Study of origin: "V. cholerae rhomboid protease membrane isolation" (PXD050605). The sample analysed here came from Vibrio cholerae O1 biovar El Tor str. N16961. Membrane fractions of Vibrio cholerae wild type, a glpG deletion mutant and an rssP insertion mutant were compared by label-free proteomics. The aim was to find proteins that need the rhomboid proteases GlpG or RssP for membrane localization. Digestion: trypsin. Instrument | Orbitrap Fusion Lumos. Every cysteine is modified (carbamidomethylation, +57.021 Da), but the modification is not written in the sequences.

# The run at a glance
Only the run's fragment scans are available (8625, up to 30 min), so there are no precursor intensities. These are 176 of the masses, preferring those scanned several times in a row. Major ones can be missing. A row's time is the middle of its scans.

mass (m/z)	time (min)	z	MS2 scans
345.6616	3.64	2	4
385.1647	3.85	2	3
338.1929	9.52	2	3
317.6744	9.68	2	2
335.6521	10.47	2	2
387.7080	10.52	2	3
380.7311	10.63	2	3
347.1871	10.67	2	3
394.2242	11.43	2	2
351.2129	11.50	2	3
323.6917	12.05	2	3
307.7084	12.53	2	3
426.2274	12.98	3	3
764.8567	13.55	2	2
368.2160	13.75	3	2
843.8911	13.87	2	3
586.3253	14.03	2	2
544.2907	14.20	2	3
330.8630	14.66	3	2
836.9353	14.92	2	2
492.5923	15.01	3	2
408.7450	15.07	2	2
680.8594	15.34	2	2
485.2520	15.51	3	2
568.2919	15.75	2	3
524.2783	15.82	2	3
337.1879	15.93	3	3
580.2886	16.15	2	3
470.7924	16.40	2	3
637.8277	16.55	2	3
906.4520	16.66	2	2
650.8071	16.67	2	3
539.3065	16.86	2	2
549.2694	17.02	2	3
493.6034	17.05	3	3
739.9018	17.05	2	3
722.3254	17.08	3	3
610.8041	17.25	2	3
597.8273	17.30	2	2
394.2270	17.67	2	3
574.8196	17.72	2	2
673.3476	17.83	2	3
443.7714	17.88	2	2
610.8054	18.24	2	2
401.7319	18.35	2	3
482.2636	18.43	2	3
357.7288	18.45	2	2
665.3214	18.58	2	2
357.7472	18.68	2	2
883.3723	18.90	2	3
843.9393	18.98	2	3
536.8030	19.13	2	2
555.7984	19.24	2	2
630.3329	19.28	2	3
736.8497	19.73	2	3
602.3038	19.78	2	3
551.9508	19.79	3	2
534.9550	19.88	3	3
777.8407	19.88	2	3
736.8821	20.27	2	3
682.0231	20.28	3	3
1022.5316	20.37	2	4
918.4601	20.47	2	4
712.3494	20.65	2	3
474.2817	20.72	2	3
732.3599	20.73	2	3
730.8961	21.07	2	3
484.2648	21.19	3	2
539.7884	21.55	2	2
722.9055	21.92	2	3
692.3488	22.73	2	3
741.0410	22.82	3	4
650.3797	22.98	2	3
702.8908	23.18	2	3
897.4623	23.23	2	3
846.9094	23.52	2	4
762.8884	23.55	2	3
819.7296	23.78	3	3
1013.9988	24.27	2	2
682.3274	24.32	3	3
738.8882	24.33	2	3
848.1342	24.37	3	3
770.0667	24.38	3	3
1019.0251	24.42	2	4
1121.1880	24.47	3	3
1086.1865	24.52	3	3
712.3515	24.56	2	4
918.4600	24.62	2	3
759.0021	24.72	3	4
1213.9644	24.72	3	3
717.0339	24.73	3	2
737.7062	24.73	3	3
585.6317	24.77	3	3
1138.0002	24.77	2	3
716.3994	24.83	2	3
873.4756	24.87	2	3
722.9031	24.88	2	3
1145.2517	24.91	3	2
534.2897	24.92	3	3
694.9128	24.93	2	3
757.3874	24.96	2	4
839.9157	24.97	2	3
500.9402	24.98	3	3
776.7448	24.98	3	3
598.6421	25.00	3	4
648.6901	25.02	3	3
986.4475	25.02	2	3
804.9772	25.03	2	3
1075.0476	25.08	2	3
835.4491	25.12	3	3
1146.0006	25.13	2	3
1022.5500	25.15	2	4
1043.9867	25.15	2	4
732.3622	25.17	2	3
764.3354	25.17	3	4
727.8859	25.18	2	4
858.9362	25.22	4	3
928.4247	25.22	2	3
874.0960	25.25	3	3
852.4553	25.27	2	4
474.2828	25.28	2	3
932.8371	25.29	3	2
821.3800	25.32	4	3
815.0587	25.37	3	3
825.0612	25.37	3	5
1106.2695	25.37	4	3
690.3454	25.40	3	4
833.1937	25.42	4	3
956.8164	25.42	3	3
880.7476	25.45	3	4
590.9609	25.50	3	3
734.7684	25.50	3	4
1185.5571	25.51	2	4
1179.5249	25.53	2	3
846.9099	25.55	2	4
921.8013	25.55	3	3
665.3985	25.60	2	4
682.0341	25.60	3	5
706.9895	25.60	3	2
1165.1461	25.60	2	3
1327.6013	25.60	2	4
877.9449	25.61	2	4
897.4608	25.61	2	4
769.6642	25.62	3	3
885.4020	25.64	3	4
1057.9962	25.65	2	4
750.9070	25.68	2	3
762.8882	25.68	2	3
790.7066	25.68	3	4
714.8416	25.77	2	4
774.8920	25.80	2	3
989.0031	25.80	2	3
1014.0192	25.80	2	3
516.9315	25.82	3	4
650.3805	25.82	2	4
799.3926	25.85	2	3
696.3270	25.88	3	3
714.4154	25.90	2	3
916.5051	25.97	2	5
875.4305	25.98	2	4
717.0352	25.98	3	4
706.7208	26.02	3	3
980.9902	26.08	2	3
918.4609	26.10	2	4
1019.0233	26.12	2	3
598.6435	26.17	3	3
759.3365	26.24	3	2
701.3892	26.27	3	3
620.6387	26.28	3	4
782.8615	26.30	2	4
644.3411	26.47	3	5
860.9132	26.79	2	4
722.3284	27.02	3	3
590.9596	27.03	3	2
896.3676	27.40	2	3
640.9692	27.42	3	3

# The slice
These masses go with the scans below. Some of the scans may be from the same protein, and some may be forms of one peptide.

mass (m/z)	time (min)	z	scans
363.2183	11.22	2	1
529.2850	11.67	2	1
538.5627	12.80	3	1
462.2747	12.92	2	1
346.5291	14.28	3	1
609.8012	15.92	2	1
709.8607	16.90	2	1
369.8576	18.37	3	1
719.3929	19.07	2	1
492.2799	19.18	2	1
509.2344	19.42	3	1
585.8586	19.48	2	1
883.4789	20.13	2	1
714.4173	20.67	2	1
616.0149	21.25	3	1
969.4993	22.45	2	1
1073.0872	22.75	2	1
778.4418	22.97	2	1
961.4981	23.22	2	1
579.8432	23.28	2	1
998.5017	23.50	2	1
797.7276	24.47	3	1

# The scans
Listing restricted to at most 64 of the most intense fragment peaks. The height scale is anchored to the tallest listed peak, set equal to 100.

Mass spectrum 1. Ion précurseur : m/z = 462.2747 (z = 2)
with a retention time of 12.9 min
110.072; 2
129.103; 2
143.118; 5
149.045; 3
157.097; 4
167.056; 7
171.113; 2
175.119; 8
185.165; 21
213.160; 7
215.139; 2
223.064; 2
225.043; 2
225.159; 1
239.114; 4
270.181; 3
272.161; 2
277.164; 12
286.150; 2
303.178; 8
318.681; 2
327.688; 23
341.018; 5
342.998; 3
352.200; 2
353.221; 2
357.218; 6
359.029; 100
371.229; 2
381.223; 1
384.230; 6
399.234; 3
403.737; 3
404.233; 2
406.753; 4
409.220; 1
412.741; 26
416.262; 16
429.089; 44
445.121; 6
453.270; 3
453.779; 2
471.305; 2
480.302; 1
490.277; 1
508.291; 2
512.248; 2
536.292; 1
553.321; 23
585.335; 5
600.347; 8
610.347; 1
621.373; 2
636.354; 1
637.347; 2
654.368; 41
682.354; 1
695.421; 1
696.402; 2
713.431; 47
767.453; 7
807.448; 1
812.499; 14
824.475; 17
Suggested sequence: VGITHIQR (high)
From: Uncharacterized protein (VC_A0935, Q9KL14)
Marked peaks:
imm(H)	110.07
a2	129.10
internal GI-28	143.12
b2	157.10
internal GI	171.11
y1	175.12
internal IT	215.14
internal TH	239.11
b3	270.18
internal GIT	272.16
y4^2	277.16
y2-17	286.15
y2	303.18
y5-18^2	318.68
y5^2	327.69
internal ITH	352.20
b4-18	353.22
b4	371.23
y6^2	384.23
y3-17	399.23
y7-18^2	403.74
internal GITH	409.22
y7^2	412.74
y3	416.26
precursor-18^2	453.27
b5-18	490.28
b5	508.29
y4-17	536.29
y4	553.32
b6	621.37
y5-18	636.35
y5-17	637.35
y5	654.37
y6	767.45
y7-17	807.45
y7	824.48

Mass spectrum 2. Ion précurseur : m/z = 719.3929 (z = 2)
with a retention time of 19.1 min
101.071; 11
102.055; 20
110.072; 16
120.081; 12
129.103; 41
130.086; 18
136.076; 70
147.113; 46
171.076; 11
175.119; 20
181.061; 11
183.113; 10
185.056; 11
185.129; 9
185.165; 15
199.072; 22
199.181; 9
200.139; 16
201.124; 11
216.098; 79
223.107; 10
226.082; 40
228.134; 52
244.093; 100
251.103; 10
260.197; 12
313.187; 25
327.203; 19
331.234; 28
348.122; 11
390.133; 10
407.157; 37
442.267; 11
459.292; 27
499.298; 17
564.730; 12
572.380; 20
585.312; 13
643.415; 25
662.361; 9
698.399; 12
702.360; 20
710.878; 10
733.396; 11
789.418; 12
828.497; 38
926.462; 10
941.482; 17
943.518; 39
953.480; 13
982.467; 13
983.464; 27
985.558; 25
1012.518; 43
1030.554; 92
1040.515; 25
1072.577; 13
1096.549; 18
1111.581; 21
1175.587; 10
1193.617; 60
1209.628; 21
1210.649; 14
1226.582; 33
Suggested sequence: LNVVAQDLGGAQPR (high)
From: Probable chemoreceptor glutamine deamidase CheD (cheD, Q9KKL4)
Marked peaks:
imm(Q)	101.07
y1	175.12
a2	200.14
b2	228.13
b3	327.20
y6	585.31
y7	698.40
precursor-17^2	710.88
y9	941.48
y10	1012.52
y11	1111.58
y12-17	1193.62
y12	1210.65

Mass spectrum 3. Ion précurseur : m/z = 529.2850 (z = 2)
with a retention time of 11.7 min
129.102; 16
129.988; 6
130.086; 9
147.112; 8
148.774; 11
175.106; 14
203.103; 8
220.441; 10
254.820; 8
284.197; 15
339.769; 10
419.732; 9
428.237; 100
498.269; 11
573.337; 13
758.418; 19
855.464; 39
Suggested sequence: TTPGQGVQAAK (fairly high)
From: Flagellar hook protein FlgE (VC_2197, Q9KQ10)
Marked peaks:
y1-18	129.10
y1-17	130.09
y1	147.11
a2	175.11
b2	203.10
y9-17^2	419.73
y9^2	428.24
y6	573.34
y8	758.42
y9	855.46

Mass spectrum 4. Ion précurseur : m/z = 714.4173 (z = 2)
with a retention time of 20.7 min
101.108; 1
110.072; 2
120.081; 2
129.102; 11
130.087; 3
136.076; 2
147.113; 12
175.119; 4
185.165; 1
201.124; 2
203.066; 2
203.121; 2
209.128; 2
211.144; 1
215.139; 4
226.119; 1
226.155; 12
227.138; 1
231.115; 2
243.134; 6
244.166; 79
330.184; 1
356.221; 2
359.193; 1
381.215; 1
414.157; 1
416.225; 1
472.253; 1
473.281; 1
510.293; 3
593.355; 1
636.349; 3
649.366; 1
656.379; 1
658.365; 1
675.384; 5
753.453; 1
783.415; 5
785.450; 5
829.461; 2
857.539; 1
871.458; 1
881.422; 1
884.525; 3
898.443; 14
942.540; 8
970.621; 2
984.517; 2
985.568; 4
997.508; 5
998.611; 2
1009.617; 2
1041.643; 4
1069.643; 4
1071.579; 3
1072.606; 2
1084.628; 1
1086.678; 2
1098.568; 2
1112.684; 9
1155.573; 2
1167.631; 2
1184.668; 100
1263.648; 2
Suggested sequence: IEIYRPLLADPK (high)
From: UPF0125 protein VC_0850 (VC_0850, P0C6P8)
Marked peaks:
imm(K)	101.11
y1-18	129.10
y1-17	130.09
imm(Y)	136.08
y1	147.11
internal PL	211.14
a2	215.14
y2-18	226.16
y2-17	227.14
b2	243.13
y2	244.17
b3	356.22
y3	359.19
internal PLLAD	510.29
y10^2	593.36
y11-17^2	649.37
b5	675.38
y7	753.45
b8	998.61
a9	1041.64
b9	1069.64
b10	1184.67
Probably mixed in: SDAGTVDFYGQLR, charge 2, m/z 714.85; its peaks: y1 175.12, b2 203.07, y4 473.28, y5 636.35, y6 783.42, y7 898.44, y8 997.51, y9 1098.57

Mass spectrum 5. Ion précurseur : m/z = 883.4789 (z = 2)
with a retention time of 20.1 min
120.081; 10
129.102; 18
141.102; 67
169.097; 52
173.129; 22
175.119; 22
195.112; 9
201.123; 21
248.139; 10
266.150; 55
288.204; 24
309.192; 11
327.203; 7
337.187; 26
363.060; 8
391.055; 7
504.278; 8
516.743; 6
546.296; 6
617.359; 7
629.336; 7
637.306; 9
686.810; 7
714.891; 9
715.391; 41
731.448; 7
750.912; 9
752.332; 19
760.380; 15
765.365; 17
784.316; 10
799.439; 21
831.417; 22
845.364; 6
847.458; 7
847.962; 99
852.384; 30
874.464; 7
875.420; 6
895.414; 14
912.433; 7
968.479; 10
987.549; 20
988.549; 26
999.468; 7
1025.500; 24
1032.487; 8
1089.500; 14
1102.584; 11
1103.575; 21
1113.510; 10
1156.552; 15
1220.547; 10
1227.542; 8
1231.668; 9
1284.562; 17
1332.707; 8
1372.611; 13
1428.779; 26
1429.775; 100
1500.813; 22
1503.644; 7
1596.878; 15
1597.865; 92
Suggested sequence: no confident match
Some peaks fit a peptide that may have been co-isolated: APPAPTKDQELLSEIR, charge 2, m/z 882.98; its peaks: b2 169.10, y1 175.12, b3 266.15, y2 288.20, b4 337.19, y4 504.28, y5 617.36, y8 987.55, y12 1428.78

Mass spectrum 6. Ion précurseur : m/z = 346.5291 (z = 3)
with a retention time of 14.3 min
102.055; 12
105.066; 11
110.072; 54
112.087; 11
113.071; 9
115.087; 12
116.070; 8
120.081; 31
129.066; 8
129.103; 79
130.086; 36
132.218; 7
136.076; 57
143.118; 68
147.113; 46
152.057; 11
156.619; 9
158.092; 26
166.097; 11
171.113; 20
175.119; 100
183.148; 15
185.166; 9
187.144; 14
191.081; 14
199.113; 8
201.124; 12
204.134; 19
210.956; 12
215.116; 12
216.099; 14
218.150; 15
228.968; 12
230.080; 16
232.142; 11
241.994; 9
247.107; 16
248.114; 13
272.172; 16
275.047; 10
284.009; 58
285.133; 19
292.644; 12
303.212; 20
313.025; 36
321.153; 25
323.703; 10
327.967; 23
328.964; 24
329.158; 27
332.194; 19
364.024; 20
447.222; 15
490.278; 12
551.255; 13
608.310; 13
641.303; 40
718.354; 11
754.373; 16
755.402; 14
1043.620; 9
Suggested sequence: not identified

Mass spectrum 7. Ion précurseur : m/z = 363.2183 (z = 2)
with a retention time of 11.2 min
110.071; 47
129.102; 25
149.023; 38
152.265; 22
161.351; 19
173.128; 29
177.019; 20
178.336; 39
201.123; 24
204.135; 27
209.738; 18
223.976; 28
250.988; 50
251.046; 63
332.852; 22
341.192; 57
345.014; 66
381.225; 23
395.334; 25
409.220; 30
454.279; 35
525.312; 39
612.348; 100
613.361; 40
Suggested sequence: LSALHGK (high)
From: PhaC PHA synthase (VC_2662, Q9KNR9)
Marked peaks:
imm(H)	110.07
y1-18	129.10
a2	173.13
b2	201.12
y2	204.14
y3	341.19
internal SALH	409.22
y4	454.28
y5	525.31
y6	612.35

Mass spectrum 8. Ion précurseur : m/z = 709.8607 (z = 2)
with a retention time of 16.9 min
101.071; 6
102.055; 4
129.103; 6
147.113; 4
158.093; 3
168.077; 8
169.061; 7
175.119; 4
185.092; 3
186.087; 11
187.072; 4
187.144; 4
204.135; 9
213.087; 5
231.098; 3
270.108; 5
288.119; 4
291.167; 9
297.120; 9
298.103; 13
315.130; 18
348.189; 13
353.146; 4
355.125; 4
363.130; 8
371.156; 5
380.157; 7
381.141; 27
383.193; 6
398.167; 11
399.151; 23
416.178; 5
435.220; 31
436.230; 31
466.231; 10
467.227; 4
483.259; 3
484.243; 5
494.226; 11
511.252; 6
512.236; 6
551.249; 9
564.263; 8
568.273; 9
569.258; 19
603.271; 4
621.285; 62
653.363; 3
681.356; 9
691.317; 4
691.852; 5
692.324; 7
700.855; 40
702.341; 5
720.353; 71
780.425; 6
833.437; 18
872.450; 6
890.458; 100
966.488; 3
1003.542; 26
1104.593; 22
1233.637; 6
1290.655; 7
Suggested sequence: QGETLGIVGESGSGK (high)
From: Oligopeptide ABC transporter, ATP-binding protein (VC_1094, Q9KT11)
Marked peaks:
a1	101.07
imm(E)	102.06
y1-18	129.10
y1	147.11
a2	158.09
b2-18	168.08
b2-17	169.06
b2	186.09
internal GE	187.07
y2	204.14
internal ET-18	213.09
internal ET	231.10
internal GET-18	270.11
internal GET	288.12
y3	291.17
b3-18	297.12
b3-17	298.10
b3	315.13
y4	348.19
b4-18	398.17
b4-17	399.15
b4	416.18
y5	435.22
b5-18	511.25
b5-17	512.24
y6	564.26
b6-18	568.27
b6-17	569.26
y7-18	603.27
y7	621.29
b7-18	681.36
precursor-18^2	700.86
y8-18	702.34
y8	720.35
b8-18	780.43
y9	833.44
y10-18	872.45
y10	890.46
b10-18	966.49
y11	1003.54
y12	1104.59
y13	1233.64
y14	1290.66

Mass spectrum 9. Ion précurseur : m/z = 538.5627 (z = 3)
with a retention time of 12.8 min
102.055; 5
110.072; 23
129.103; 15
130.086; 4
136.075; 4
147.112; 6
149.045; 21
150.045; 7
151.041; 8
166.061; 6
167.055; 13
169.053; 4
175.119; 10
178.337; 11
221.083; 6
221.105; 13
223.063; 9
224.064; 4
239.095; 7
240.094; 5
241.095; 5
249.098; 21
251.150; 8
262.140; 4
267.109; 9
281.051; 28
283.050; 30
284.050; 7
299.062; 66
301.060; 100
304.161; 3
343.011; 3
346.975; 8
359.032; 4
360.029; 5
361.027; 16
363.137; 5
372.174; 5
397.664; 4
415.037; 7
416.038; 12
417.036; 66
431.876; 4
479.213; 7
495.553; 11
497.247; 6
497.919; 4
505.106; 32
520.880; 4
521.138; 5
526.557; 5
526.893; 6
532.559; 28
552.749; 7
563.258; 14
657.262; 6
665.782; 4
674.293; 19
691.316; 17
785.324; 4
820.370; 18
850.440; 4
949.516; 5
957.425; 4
Suggested sequence: EHNEFHEQCVER (high)
From: NADPH-dependent 7-cyano-7-deazaguanine reductase (queF, Q9KTK0)
Marked peaks:
a1	102.06
imm(H)	110.07
y1	175.12
b2-18	249.10
b2	267.11
y2	304.16
b3-18	363.14
b6^2	397.66
y7^2	479.21
y11^3	495.55
precursor-18^3	532.56
y8^2	552.75
y4	563.26
b5	657.26
y10-17^2	665.78
y10^2	674.29
y5	691.32
y6	820.37
y7	957.43

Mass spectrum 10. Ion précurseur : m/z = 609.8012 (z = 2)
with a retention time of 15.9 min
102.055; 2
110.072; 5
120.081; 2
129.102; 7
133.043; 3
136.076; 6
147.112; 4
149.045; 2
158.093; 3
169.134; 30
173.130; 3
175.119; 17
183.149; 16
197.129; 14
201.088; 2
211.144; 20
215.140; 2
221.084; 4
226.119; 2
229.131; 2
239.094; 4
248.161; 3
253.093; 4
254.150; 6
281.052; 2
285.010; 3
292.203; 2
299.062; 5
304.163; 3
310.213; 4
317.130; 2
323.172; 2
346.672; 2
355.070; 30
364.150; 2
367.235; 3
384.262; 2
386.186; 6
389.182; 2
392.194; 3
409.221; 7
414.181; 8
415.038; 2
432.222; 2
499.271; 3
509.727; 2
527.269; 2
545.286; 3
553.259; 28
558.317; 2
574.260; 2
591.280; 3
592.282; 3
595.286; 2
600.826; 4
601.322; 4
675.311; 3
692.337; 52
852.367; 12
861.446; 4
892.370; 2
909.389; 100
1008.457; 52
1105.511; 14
Suggested sequence: LPVGCPYQER (high)
From: Oligopeptide ABC transporter, ATP-binding protein (VC_1094, Q9KT11)
Marked peaks:
imm(E)	102.06
imm(C(cam))	133.04
imm(Y)	136.08
y1-17	158.09
internal PV-28	169.13
y1	175.12
a2	183.15
internal PV	197.13
b2	211.14
internal PVG	254.15
b3-18	292.20
y2	304.16
b3	310.21
internal VGC	317.13
y5^2	346.67
b4	367.24
internal PYQ	389.18
internal PVGC	414.18
y3	432.22
a5	499.27
b5	527.27
y9^2	553.26
y4	595.29
y5-17	675.31
y5	692.34
y6	852.37
y7-17	892.37
y7	909.39
y8	1008.46
y9	1105.51

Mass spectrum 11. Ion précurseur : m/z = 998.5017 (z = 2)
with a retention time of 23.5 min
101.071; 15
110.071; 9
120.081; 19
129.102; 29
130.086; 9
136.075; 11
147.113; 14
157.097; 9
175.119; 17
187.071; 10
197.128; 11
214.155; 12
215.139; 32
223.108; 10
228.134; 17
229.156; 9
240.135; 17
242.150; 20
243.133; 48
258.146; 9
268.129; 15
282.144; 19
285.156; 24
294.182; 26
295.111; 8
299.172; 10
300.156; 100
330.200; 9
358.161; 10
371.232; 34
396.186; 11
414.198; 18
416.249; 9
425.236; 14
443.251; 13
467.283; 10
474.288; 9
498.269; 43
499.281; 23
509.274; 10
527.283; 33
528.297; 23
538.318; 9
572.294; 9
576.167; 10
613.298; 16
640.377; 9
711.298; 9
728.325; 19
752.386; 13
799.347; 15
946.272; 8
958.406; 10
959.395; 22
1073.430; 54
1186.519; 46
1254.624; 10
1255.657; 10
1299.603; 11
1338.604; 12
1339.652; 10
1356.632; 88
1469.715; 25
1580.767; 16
Suggested sequence: IEGVQIGLINCADN(deam)GFFK (low) / IEGVQIGLLNCADN(deam)GFFK (low)
Leucine and isoleucine cannot be told apart here.
From: PhaC PHA synthase (VC_2662, Q9KNR9)
Marked peaks for the leading candidate:
imm(Q)	101.07
imm(F)	120.08
y1-18	129.10
y1-17	130.09
y1	147.11
internal GV	157.10
internal EG	187.07
internal QI-28	214.16
a2	215.14
internal VQ	228.13
internal QI	242.15
b2	243.13
b3-18	282.14
internal GVQ	285.16
y2	294.18
internal QIG	299.17
b3	300.16
internal EGVQ	414.20
y4	498.27
b5-18	509.27
b5	527.28
y5	613.30
y6-17	711.30
y6	728.33
y8	959.40
y9	1073.43
y10	1186.52
y11	1299.60
y12-18	1338.60
y12	1356.63
y13	1469.72

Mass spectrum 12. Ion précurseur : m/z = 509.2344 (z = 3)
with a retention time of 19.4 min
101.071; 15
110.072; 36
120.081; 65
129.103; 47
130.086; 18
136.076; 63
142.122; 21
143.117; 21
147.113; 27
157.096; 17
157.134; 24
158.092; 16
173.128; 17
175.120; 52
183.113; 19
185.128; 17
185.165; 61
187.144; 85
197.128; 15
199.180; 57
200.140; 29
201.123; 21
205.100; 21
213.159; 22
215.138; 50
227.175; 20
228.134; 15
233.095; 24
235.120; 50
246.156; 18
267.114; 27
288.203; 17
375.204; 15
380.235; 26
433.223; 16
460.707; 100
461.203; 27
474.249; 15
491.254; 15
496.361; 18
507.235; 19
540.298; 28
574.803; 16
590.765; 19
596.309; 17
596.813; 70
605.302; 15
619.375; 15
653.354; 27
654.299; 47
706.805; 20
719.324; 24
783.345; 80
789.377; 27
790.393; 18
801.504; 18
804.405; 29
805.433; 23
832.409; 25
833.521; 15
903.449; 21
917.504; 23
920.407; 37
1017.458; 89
Suggested sequence: ITMYPHEFSGGMR (high)
From: Oligopeptide ABC transporter, ATP-binding protein (VC_1094, Q9KT11)
Marked peaks:
imm(H)	110.07
imm(F)	120.08
imm(Y)	136.08
y1-17	158.09
y1	175.12
a2	187.14
b2-18	197.13
internal TM-28	205.10
b2	215.14
internal TM	233.10
internal PH	235.12
y8^2	460.71
y5	507.24
y10^2	590.77
y6	654.30
y12^2	706.81
y7	783.35
y8	920.41
y9	1017.46

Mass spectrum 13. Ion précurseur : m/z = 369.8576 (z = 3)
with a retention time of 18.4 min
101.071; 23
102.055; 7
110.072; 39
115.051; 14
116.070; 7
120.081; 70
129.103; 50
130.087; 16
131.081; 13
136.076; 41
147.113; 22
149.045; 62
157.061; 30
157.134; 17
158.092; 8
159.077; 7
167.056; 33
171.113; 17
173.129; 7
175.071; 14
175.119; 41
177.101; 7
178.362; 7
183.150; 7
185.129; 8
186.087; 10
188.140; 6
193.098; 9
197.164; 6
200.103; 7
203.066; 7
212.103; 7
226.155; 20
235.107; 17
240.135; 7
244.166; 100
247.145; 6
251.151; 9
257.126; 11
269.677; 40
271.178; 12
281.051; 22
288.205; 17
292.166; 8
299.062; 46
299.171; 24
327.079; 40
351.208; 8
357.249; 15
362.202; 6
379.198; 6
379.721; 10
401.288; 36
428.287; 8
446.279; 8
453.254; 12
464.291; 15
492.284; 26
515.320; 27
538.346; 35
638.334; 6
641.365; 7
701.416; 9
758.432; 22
Suggested sequence: SDFGYHIIR (high)
From: Periplasmic chaperone PpiD (VC_1918, Q9KQT0)
Marked peaks:
imm(H)	110.07
imm(F)	120.08
imm(Y)	136.08
y1-17	158.09
a2	175.07
y1	175.12
b2	203.07
y4^2	269.68
y2-17	271.18
y2	288.21
y5^2	351.21
y6^2	379.72
y3	401.29
y7^2	453.25
y4	538.35
y5	701.42
y6	758.43

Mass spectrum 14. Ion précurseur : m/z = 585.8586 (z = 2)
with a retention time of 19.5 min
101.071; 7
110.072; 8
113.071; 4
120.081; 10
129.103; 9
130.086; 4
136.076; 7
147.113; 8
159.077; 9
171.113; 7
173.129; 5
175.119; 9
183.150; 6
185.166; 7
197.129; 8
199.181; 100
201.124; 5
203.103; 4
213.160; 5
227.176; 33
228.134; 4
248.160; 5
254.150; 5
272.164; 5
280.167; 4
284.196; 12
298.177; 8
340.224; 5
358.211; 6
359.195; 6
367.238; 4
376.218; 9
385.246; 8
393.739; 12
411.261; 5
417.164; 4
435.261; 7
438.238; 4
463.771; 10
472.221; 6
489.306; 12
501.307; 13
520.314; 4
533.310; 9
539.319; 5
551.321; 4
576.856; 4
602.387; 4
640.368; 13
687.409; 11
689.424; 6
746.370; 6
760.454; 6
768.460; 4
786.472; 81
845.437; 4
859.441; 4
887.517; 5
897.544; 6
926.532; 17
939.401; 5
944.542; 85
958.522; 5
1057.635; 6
Suggested sequence: LIGTPSIIQTK (high)
From: Toxin coregulated pilus biosynthesis protein P (tcpP, P29485)
Marked peaks:
imm(Q)	101.07
y1-18	129.10
y1-17	130.09
y1	147.11
internal GT	159.08
internal IG	171.11
internal SI-28	173.13
a2	199.18
internal SI	201.12
b2	227.18
y2	248.16
internal PSI-18	280.17
b3	284.20
internal PSI	298.18
y3-18	358.21
y3-17	359.20
b4-18	367.24
y3	376.22
b4	385.25
y7^2	393.74
internal PSII	411.26
y8-18^2	435.26
y9-18^2	463.77
y4	489.31
y10-18^2	520.31
internal PSIIQ	539.32
b6-18	551.32
precursor-18^2	576.86
y5	602.39
internal PSIIQT	640.37
y6	689.42
y7-18	768.46
y7	786.47
y8	887.52
y9-18	926.53
y9	944.54
y10	1057.64

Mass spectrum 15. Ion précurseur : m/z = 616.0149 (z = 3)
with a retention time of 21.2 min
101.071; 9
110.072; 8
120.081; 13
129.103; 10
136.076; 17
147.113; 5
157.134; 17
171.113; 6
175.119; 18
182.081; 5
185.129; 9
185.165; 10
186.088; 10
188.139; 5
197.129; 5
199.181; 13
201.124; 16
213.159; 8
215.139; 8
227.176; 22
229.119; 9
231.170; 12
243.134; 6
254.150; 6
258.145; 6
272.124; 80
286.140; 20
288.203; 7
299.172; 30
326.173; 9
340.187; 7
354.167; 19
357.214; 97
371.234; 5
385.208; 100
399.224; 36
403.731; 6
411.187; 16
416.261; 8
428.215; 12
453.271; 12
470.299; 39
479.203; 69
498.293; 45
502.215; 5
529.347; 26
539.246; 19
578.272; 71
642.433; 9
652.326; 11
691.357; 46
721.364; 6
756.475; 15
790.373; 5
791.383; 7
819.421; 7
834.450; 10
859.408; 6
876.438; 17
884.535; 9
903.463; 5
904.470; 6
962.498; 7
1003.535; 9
Suggested sequence: ALEVHNGLQQNILQIR (high)
From: Flagellar hook protein FlgE (VC_2197, Q9KQ10)
Marked peaks:
imm(Q)	101.07
imm(H)	110.07
a2	157.13
y1	175.12
b2	185.13
y2	288.20
y3	416.26
y4	529.35
y5	642.43
b7	721.36
y6	756.48
b8	834.45
y7	884.54
b9	962.50

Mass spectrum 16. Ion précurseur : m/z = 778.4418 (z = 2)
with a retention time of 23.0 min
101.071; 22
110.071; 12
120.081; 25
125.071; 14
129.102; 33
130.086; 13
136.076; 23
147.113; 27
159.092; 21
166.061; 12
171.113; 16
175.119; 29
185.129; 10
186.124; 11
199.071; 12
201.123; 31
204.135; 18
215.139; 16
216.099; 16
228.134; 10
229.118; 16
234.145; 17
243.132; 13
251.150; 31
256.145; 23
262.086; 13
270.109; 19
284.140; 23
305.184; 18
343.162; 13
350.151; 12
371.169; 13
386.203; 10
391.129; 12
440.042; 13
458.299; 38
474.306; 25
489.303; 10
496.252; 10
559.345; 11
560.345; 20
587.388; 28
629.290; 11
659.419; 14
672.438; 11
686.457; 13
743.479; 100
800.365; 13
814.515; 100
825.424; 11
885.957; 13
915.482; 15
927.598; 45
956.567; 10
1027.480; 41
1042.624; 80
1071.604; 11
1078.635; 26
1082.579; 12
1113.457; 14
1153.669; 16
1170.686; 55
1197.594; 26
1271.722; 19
Suggested sequence: IGSQQDLAGVISVLR (high)
From: Periplasmic chaperone PpiD (VC_1918, Q9KQT0)
Marked peaks:
imm(Q)	101.07
b2	171.11
y1	175.12
internal AGV	228.13
b4	386.20
y4	474.31
b5-18	496.25
y5	587.39
b6	629.29
y6	686.46
y7	743.48
y8	814.52
y9	927.60
y10	1042.62
b11	1082.58
y11-17	1153.67
y11	1170.69

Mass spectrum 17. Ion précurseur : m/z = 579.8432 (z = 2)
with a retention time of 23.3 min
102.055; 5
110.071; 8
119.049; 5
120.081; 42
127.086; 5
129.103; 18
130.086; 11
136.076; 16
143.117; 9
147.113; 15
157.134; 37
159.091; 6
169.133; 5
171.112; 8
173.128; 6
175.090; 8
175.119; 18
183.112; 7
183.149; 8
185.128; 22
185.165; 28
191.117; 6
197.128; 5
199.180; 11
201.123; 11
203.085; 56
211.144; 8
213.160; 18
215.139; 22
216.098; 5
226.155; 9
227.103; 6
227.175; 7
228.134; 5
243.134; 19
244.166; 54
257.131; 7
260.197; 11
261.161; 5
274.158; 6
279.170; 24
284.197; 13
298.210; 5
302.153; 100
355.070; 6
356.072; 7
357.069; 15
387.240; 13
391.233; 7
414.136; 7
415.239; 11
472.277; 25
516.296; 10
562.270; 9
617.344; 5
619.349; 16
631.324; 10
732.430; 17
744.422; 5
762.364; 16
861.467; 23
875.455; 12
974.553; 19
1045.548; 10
Suggested sequence: AIIEIFPDLK (high)
From: Glyceraldehyde-3-phosphate dehydrogenase (VC_1069, Q9KT36)
Marked peaks:
imm(E)	102.06
imm(F)	120.08
y1-18	129.10
y1-17	130.09
y1	147.11
a2	157.13
b2	185.13
y2	260.20
b3	298.21
y4	472.28
y5	619.35
y6	732.43
y7	861.47
y8	974.55

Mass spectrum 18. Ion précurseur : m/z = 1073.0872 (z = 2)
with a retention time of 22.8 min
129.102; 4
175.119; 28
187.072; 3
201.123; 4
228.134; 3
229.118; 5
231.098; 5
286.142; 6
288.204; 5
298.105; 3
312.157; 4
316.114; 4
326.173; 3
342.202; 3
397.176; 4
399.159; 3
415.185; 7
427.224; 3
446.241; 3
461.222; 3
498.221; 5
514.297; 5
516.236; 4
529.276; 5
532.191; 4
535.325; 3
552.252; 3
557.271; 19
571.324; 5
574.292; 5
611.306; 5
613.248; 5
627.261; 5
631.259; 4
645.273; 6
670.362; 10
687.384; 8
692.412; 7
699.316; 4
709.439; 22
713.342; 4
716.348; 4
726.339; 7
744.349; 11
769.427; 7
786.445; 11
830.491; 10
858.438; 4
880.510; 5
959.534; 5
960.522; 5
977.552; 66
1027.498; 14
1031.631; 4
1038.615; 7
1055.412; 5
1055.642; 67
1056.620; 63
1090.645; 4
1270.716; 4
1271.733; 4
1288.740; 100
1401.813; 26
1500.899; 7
Suggested sequence: LDTEGEVLPTIPGNPPNLLR (fairly high)
From: Oligopeptide ABC transporter, ATP-binding protein (VC_1094, Q9KT11)
Marked peaks:
y1	175.12
internal EG	187.07
a2	201.12
internal NL	228.13
b2	229.12
internal TE	231.10
internal GEV	286.14
y2	288.20
internal EGE-18	298.11
b3-18	312.16
internal EGE	316.11
internal EVL	342.20
internal EGEV	415.19
b5-18	498.22
b5	516.24
internal PPNLL	535.33
b6-18	627.26
b6	645.27
y6-17	692.41
y6	709.44
a7	716.35
b7-18	726.34
b7	744.35
y8	880.51
y9-17	960.52
y9	977.55
y10	1090.65
y12-18	1270.72
y12-17	1271.73
y12	1288.74
y13	1401.81
y14	1500.90

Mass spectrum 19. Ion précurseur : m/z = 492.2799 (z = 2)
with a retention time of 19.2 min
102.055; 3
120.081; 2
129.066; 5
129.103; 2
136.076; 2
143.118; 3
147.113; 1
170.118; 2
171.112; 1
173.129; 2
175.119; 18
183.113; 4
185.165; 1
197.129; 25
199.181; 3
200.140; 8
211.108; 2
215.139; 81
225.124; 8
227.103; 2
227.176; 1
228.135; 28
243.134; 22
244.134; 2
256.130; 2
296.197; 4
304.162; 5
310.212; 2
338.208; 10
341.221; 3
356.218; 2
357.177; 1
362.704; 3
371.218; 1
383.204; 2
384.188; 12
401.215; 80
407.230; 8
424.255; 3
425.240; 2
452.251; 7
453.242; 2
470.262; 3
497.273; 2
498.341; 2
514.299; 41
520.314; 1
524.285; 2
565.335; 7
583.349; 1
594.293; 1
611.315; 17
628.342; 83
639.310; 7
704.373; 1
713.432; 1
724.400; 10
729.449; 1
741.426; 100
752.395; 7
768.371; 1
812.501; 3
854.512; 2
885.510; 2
Suggested sequence: EILNLPER (high)
From: Oligopeptide ABC transporter, ATP-binding protein (VC_1094, Q9KT11)
Marked peaks:
a1	102.06
y1	175.12
internal IL-28	199.18
internal LN-28	200.14
a2	215.14
b2-18	225.12
internal PE	227.10
internal IL	227.18
internal LN	228.14
b2	243.13
y2	304.16
b3-18	338.21
internal ILN	341.22
b3	356.22
y6-17^2	362.70
y6^2	371.22
y3-18	383.20
y3-17	384.19
y3	401.22
b4-18	452.25
b4	470.26
y4-17	497.27
y4	514.30
b5-18	565.34
b5	583.35
y5-17	611.32
y5	628.34
y6-17	724.40
y6	741.43
y7	854.51

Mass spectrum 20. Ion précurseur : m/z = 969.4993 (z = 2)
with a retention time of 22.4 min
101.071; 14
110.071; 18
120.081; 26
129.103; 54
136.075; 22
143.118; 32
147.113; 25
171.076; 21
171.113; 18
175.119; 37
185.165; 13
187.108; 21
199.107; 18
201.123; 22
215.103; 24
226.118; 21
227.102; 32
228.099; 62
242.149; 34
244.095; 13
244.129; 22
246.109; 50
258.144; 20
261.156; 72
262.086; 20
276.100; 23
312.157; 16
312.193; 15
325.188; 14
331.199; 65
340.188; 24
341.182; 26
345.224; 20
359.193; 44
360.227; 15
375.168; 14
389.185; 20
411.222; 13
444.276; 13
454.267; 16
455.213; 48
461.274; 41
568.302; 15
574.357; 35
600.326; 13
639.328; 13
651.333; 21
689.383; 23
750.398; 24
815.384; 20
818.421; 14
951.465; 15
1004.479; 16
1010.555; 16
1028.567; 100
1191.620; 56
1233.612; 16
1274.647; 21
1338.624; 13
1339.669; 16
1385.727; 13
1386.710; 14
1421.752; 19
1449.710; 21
Suggested sequence: TSGILQM(ox)YPEIDLTVNK (high)
From: UPF0125 protein VC_0850 (VC_0850, P0C6P8)
Marked peaks:
imm(Q)	101.07
y1-18	129.10
imm(Y)	136.08
internal GI-28	143.12
y1	147.11
b2-18	171.08
internal GI	171.11
internal PE-28	199.11
internal TV	201.12
internal PE	227.10
b3-18	228.10
internal LQ	242.15
y2-17	244.13
b3	246.11
internal SGI	258.14
y2	261.16
internal QM(ox)	276.10
a4	331.20
internal PEI	340.19
b4-18	341.18
b4	359.19
y3	360.23
internal LQM(ox)	389.19
b5-18	454.27
internal PEID	455.21
y4	461.27
internal PEIDL	568.30
y5	574.36
b6	600.33
y6	689.38
y9-18	1010.56
y9	1028.57
y10	1191.62
y12-17	1449.71

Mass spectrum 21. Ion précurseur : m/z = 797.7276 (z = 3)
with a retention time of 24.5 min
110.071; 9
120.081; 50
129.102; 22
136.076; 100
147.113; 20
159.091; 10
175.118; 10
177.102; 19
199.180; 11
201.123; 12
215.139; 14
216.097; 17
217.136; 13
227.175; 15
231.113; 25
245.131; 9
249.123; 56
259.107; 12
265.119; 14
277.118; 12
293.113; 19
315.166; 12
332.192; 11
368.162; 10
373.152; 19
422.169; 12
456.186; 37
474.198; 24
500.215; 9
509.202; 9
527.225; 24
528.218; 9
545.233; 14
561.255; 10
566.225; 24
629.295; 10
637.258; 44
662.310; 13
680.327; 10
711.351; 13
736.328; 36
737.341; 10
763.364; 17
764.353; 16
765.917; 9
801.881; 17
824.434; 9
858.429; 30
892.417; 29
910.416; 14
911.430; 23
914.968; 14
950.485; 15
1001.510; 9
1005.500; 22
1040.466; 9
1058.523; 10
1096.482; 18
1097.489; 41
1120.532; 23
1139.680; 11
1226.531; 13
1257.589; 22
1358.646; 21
Suggested sequence: EFNTAIIMITHDLGVVAGSCDK (high)
From: Oligopeptide ABC transporter, ATP-binding protein (VC_1094, Q9KT11)
Marked peaks:
imm(H)	110.07
imm(F)	120.08
y1-18	129.10
y1	147.11
internal II-28	199.18
internal IT	215.14
internal NT	216.10
internal IM-28	217.14
internal II	227.18
internal IM	245.13
a2	249.12
b2-18	259.11
b2	277.12
internal VAGS	315.17
b3-18	373.15
y3	422.17
b4-18	474.20
y4	509.20
b5-18	545.23
y5	566.23
y12^2	629.30
y6	637.26
y7	736.33
y15^2	801.88
y16^2	858.43
y9	892.42
y17^2	914.97
y18^2	950.49
y10	1005.50
y11	1120.53
y12	1257.59
y13	1358.65

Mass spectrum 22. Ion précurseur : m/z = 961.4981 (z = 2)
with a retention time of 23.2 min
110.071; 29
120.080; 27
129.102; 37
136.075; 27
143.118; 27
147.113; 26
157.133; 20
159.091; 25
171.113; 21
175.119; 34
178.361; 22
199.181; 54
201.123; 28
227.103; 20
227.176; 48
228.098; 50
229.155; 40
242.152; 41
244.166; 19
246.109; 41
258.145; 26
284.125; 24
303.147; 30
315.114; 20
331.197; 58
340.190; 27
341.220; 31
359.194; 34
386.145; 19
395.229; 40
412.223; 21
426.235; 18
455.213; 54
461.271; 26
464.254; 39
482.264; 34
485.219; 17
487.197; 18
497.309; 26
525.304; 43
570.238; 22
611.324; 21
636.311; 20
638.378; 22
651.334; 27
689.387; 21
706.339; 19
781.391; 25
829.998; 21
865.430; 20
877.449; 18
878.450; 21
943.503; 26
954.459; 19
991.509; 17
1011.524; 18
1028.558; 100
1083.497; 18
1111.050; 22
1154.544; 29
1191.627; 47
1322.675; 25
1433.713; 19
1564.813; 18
Compared with scan 20, this peptide measures about 16.00 Da lighter. The peaks in common include that scan's b3, b4, y1, y4, y6, y9 and y10.
Suggested sequence: TSGILQMYPEIDLTVNK (high)
From: UPF0125 protein VC_0850 (VC_0850, P0C6P8)
Marked peaks:
y1-18	129.10
imm(Y)	136.08
y1	147.11
b3-18	228.10
b3	246.11
internal SGI	258.15
a4	331.20
internal PEI	340.19
b4	359.19
internal PEID	455.21
y4	461.27
y6	689.39
b9	991.51
y9-17	1011.52
y9	1028.56
y10	1191.63
y11	1322.68
y12-17	1433.71

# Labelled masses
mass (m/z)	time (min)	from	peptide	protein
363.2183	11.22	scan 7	LSALHGK	PhaC PHA synthase (Q9KNR9)
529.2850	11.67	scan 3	TTPGQGVQAAK	Flagellar hook protein FlgE (Q9KQ10)
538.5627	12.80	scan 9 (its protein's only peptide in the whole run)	EHNEFHEQCVER	queF (rests on one peptide)
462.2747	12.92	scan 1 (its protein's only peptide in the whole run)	VGITHIQR	Uncharacterized protein (Q9KL14) (rests on one peptide)
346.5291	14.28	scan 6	unknown	-
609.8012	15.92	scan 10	LPVGCPYQER	Oligopeptide ABC transporter, ATP-binding protein (Q9KT11)
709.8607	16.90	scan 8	QGETLGIVGESGSGK	Oligopeptide ABC transporter, ATP-binding protein (Q9KT11)
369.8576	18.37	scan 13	SDFGYHIIR	Periplasmic chaperone PpiD (Q9KQT0)
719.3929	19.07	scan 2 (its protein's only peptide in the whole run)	LNVVAQDLGGAQPR	cheD (rests on one peptide)
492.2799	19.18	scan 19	EILNLPER	Oligopeptide ABC transporter, ATP-binding protein (Q9KT11)
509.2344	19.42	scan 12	ITMYPHEFSGGMR	Oligopeptide ABC transporter, ATP-binding protein (Q9KT11)
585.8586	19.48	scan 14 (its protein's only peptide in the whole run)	LIGTPSIIQTK	tcpP (rests on one peptide)
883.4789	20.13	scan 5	unknown	-
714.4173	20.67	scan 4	IEIYRPLLADPK	VC_0850
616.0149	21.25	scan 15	ALEVHNGLQQNILQIR	Flagellar hook protein FlgE (Q9KQ10)
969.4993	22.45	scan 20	TSGILQM(ox)YPEIDLTVNK	VC_0850
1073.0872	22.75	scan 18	LDTEGEVLPTIPGNPPNLLR	Oligopeptide ABC transporter, ATP-binding protein (Q9KT11)
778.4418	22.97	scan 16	IGSQQDLAGVISVLR	Periplasmic chaperone PpiD (Q9KQT0)
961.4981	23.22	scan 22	TSGILQMYPEIDLTVNK	VC_0850
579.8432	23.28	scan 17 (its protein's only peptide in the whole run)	AIIEIFPDLK	Glyceraldehyde-3-phosphate dehydrogenase (Q9KT36) (rests on one peptide)
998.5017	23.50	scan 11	IEGVQIGLINCADN(deam)GFFK (I or L uncertain)	PhaC PHA synthase (Q9KNR9)
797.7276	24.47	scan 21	EFNTAIIMITHDLGVVAGSCDK	Oligopeptide ABC transporter, ATP-binding protein (Q9KT11)

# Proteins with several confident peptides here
- Scans 3 and 15: 2 peptides of Flagellar hook protein FlgE (VC_2197, Q9KQ10). These scans cover residues 52-62 and 419-434 of its 434 residues.
- Scans 4, 20 and 22: 2 peptides of UPF0125 protein VC_0850 (VC_0850, P0C6P8). These scans cover residues 37-53 and 73-84 of its 101 residues.
- Scans 7 and 11: 2 peptides of PhaC PHA synthase (VC_2662, Q9KNR9). These scans cover residues 51-57 and 165-182 of its 191 residues.
- Scans 8, 10, 12, 18, 19 and 21: 6 peptides of Oligopeptide ABC transporter, ATP-binding protein (VC_1094, Q9KT11). These scans cover residues 33-47, 74-81, 147-159, 202-223 and 260-289 of its 324 residues.
- Scans 13 and 16: 2 peptides of Periplasmic chaperone PpiD (VC_1918, Q9KQT0). These scans cover residues 350-358 and 593-607 of its 619 residues.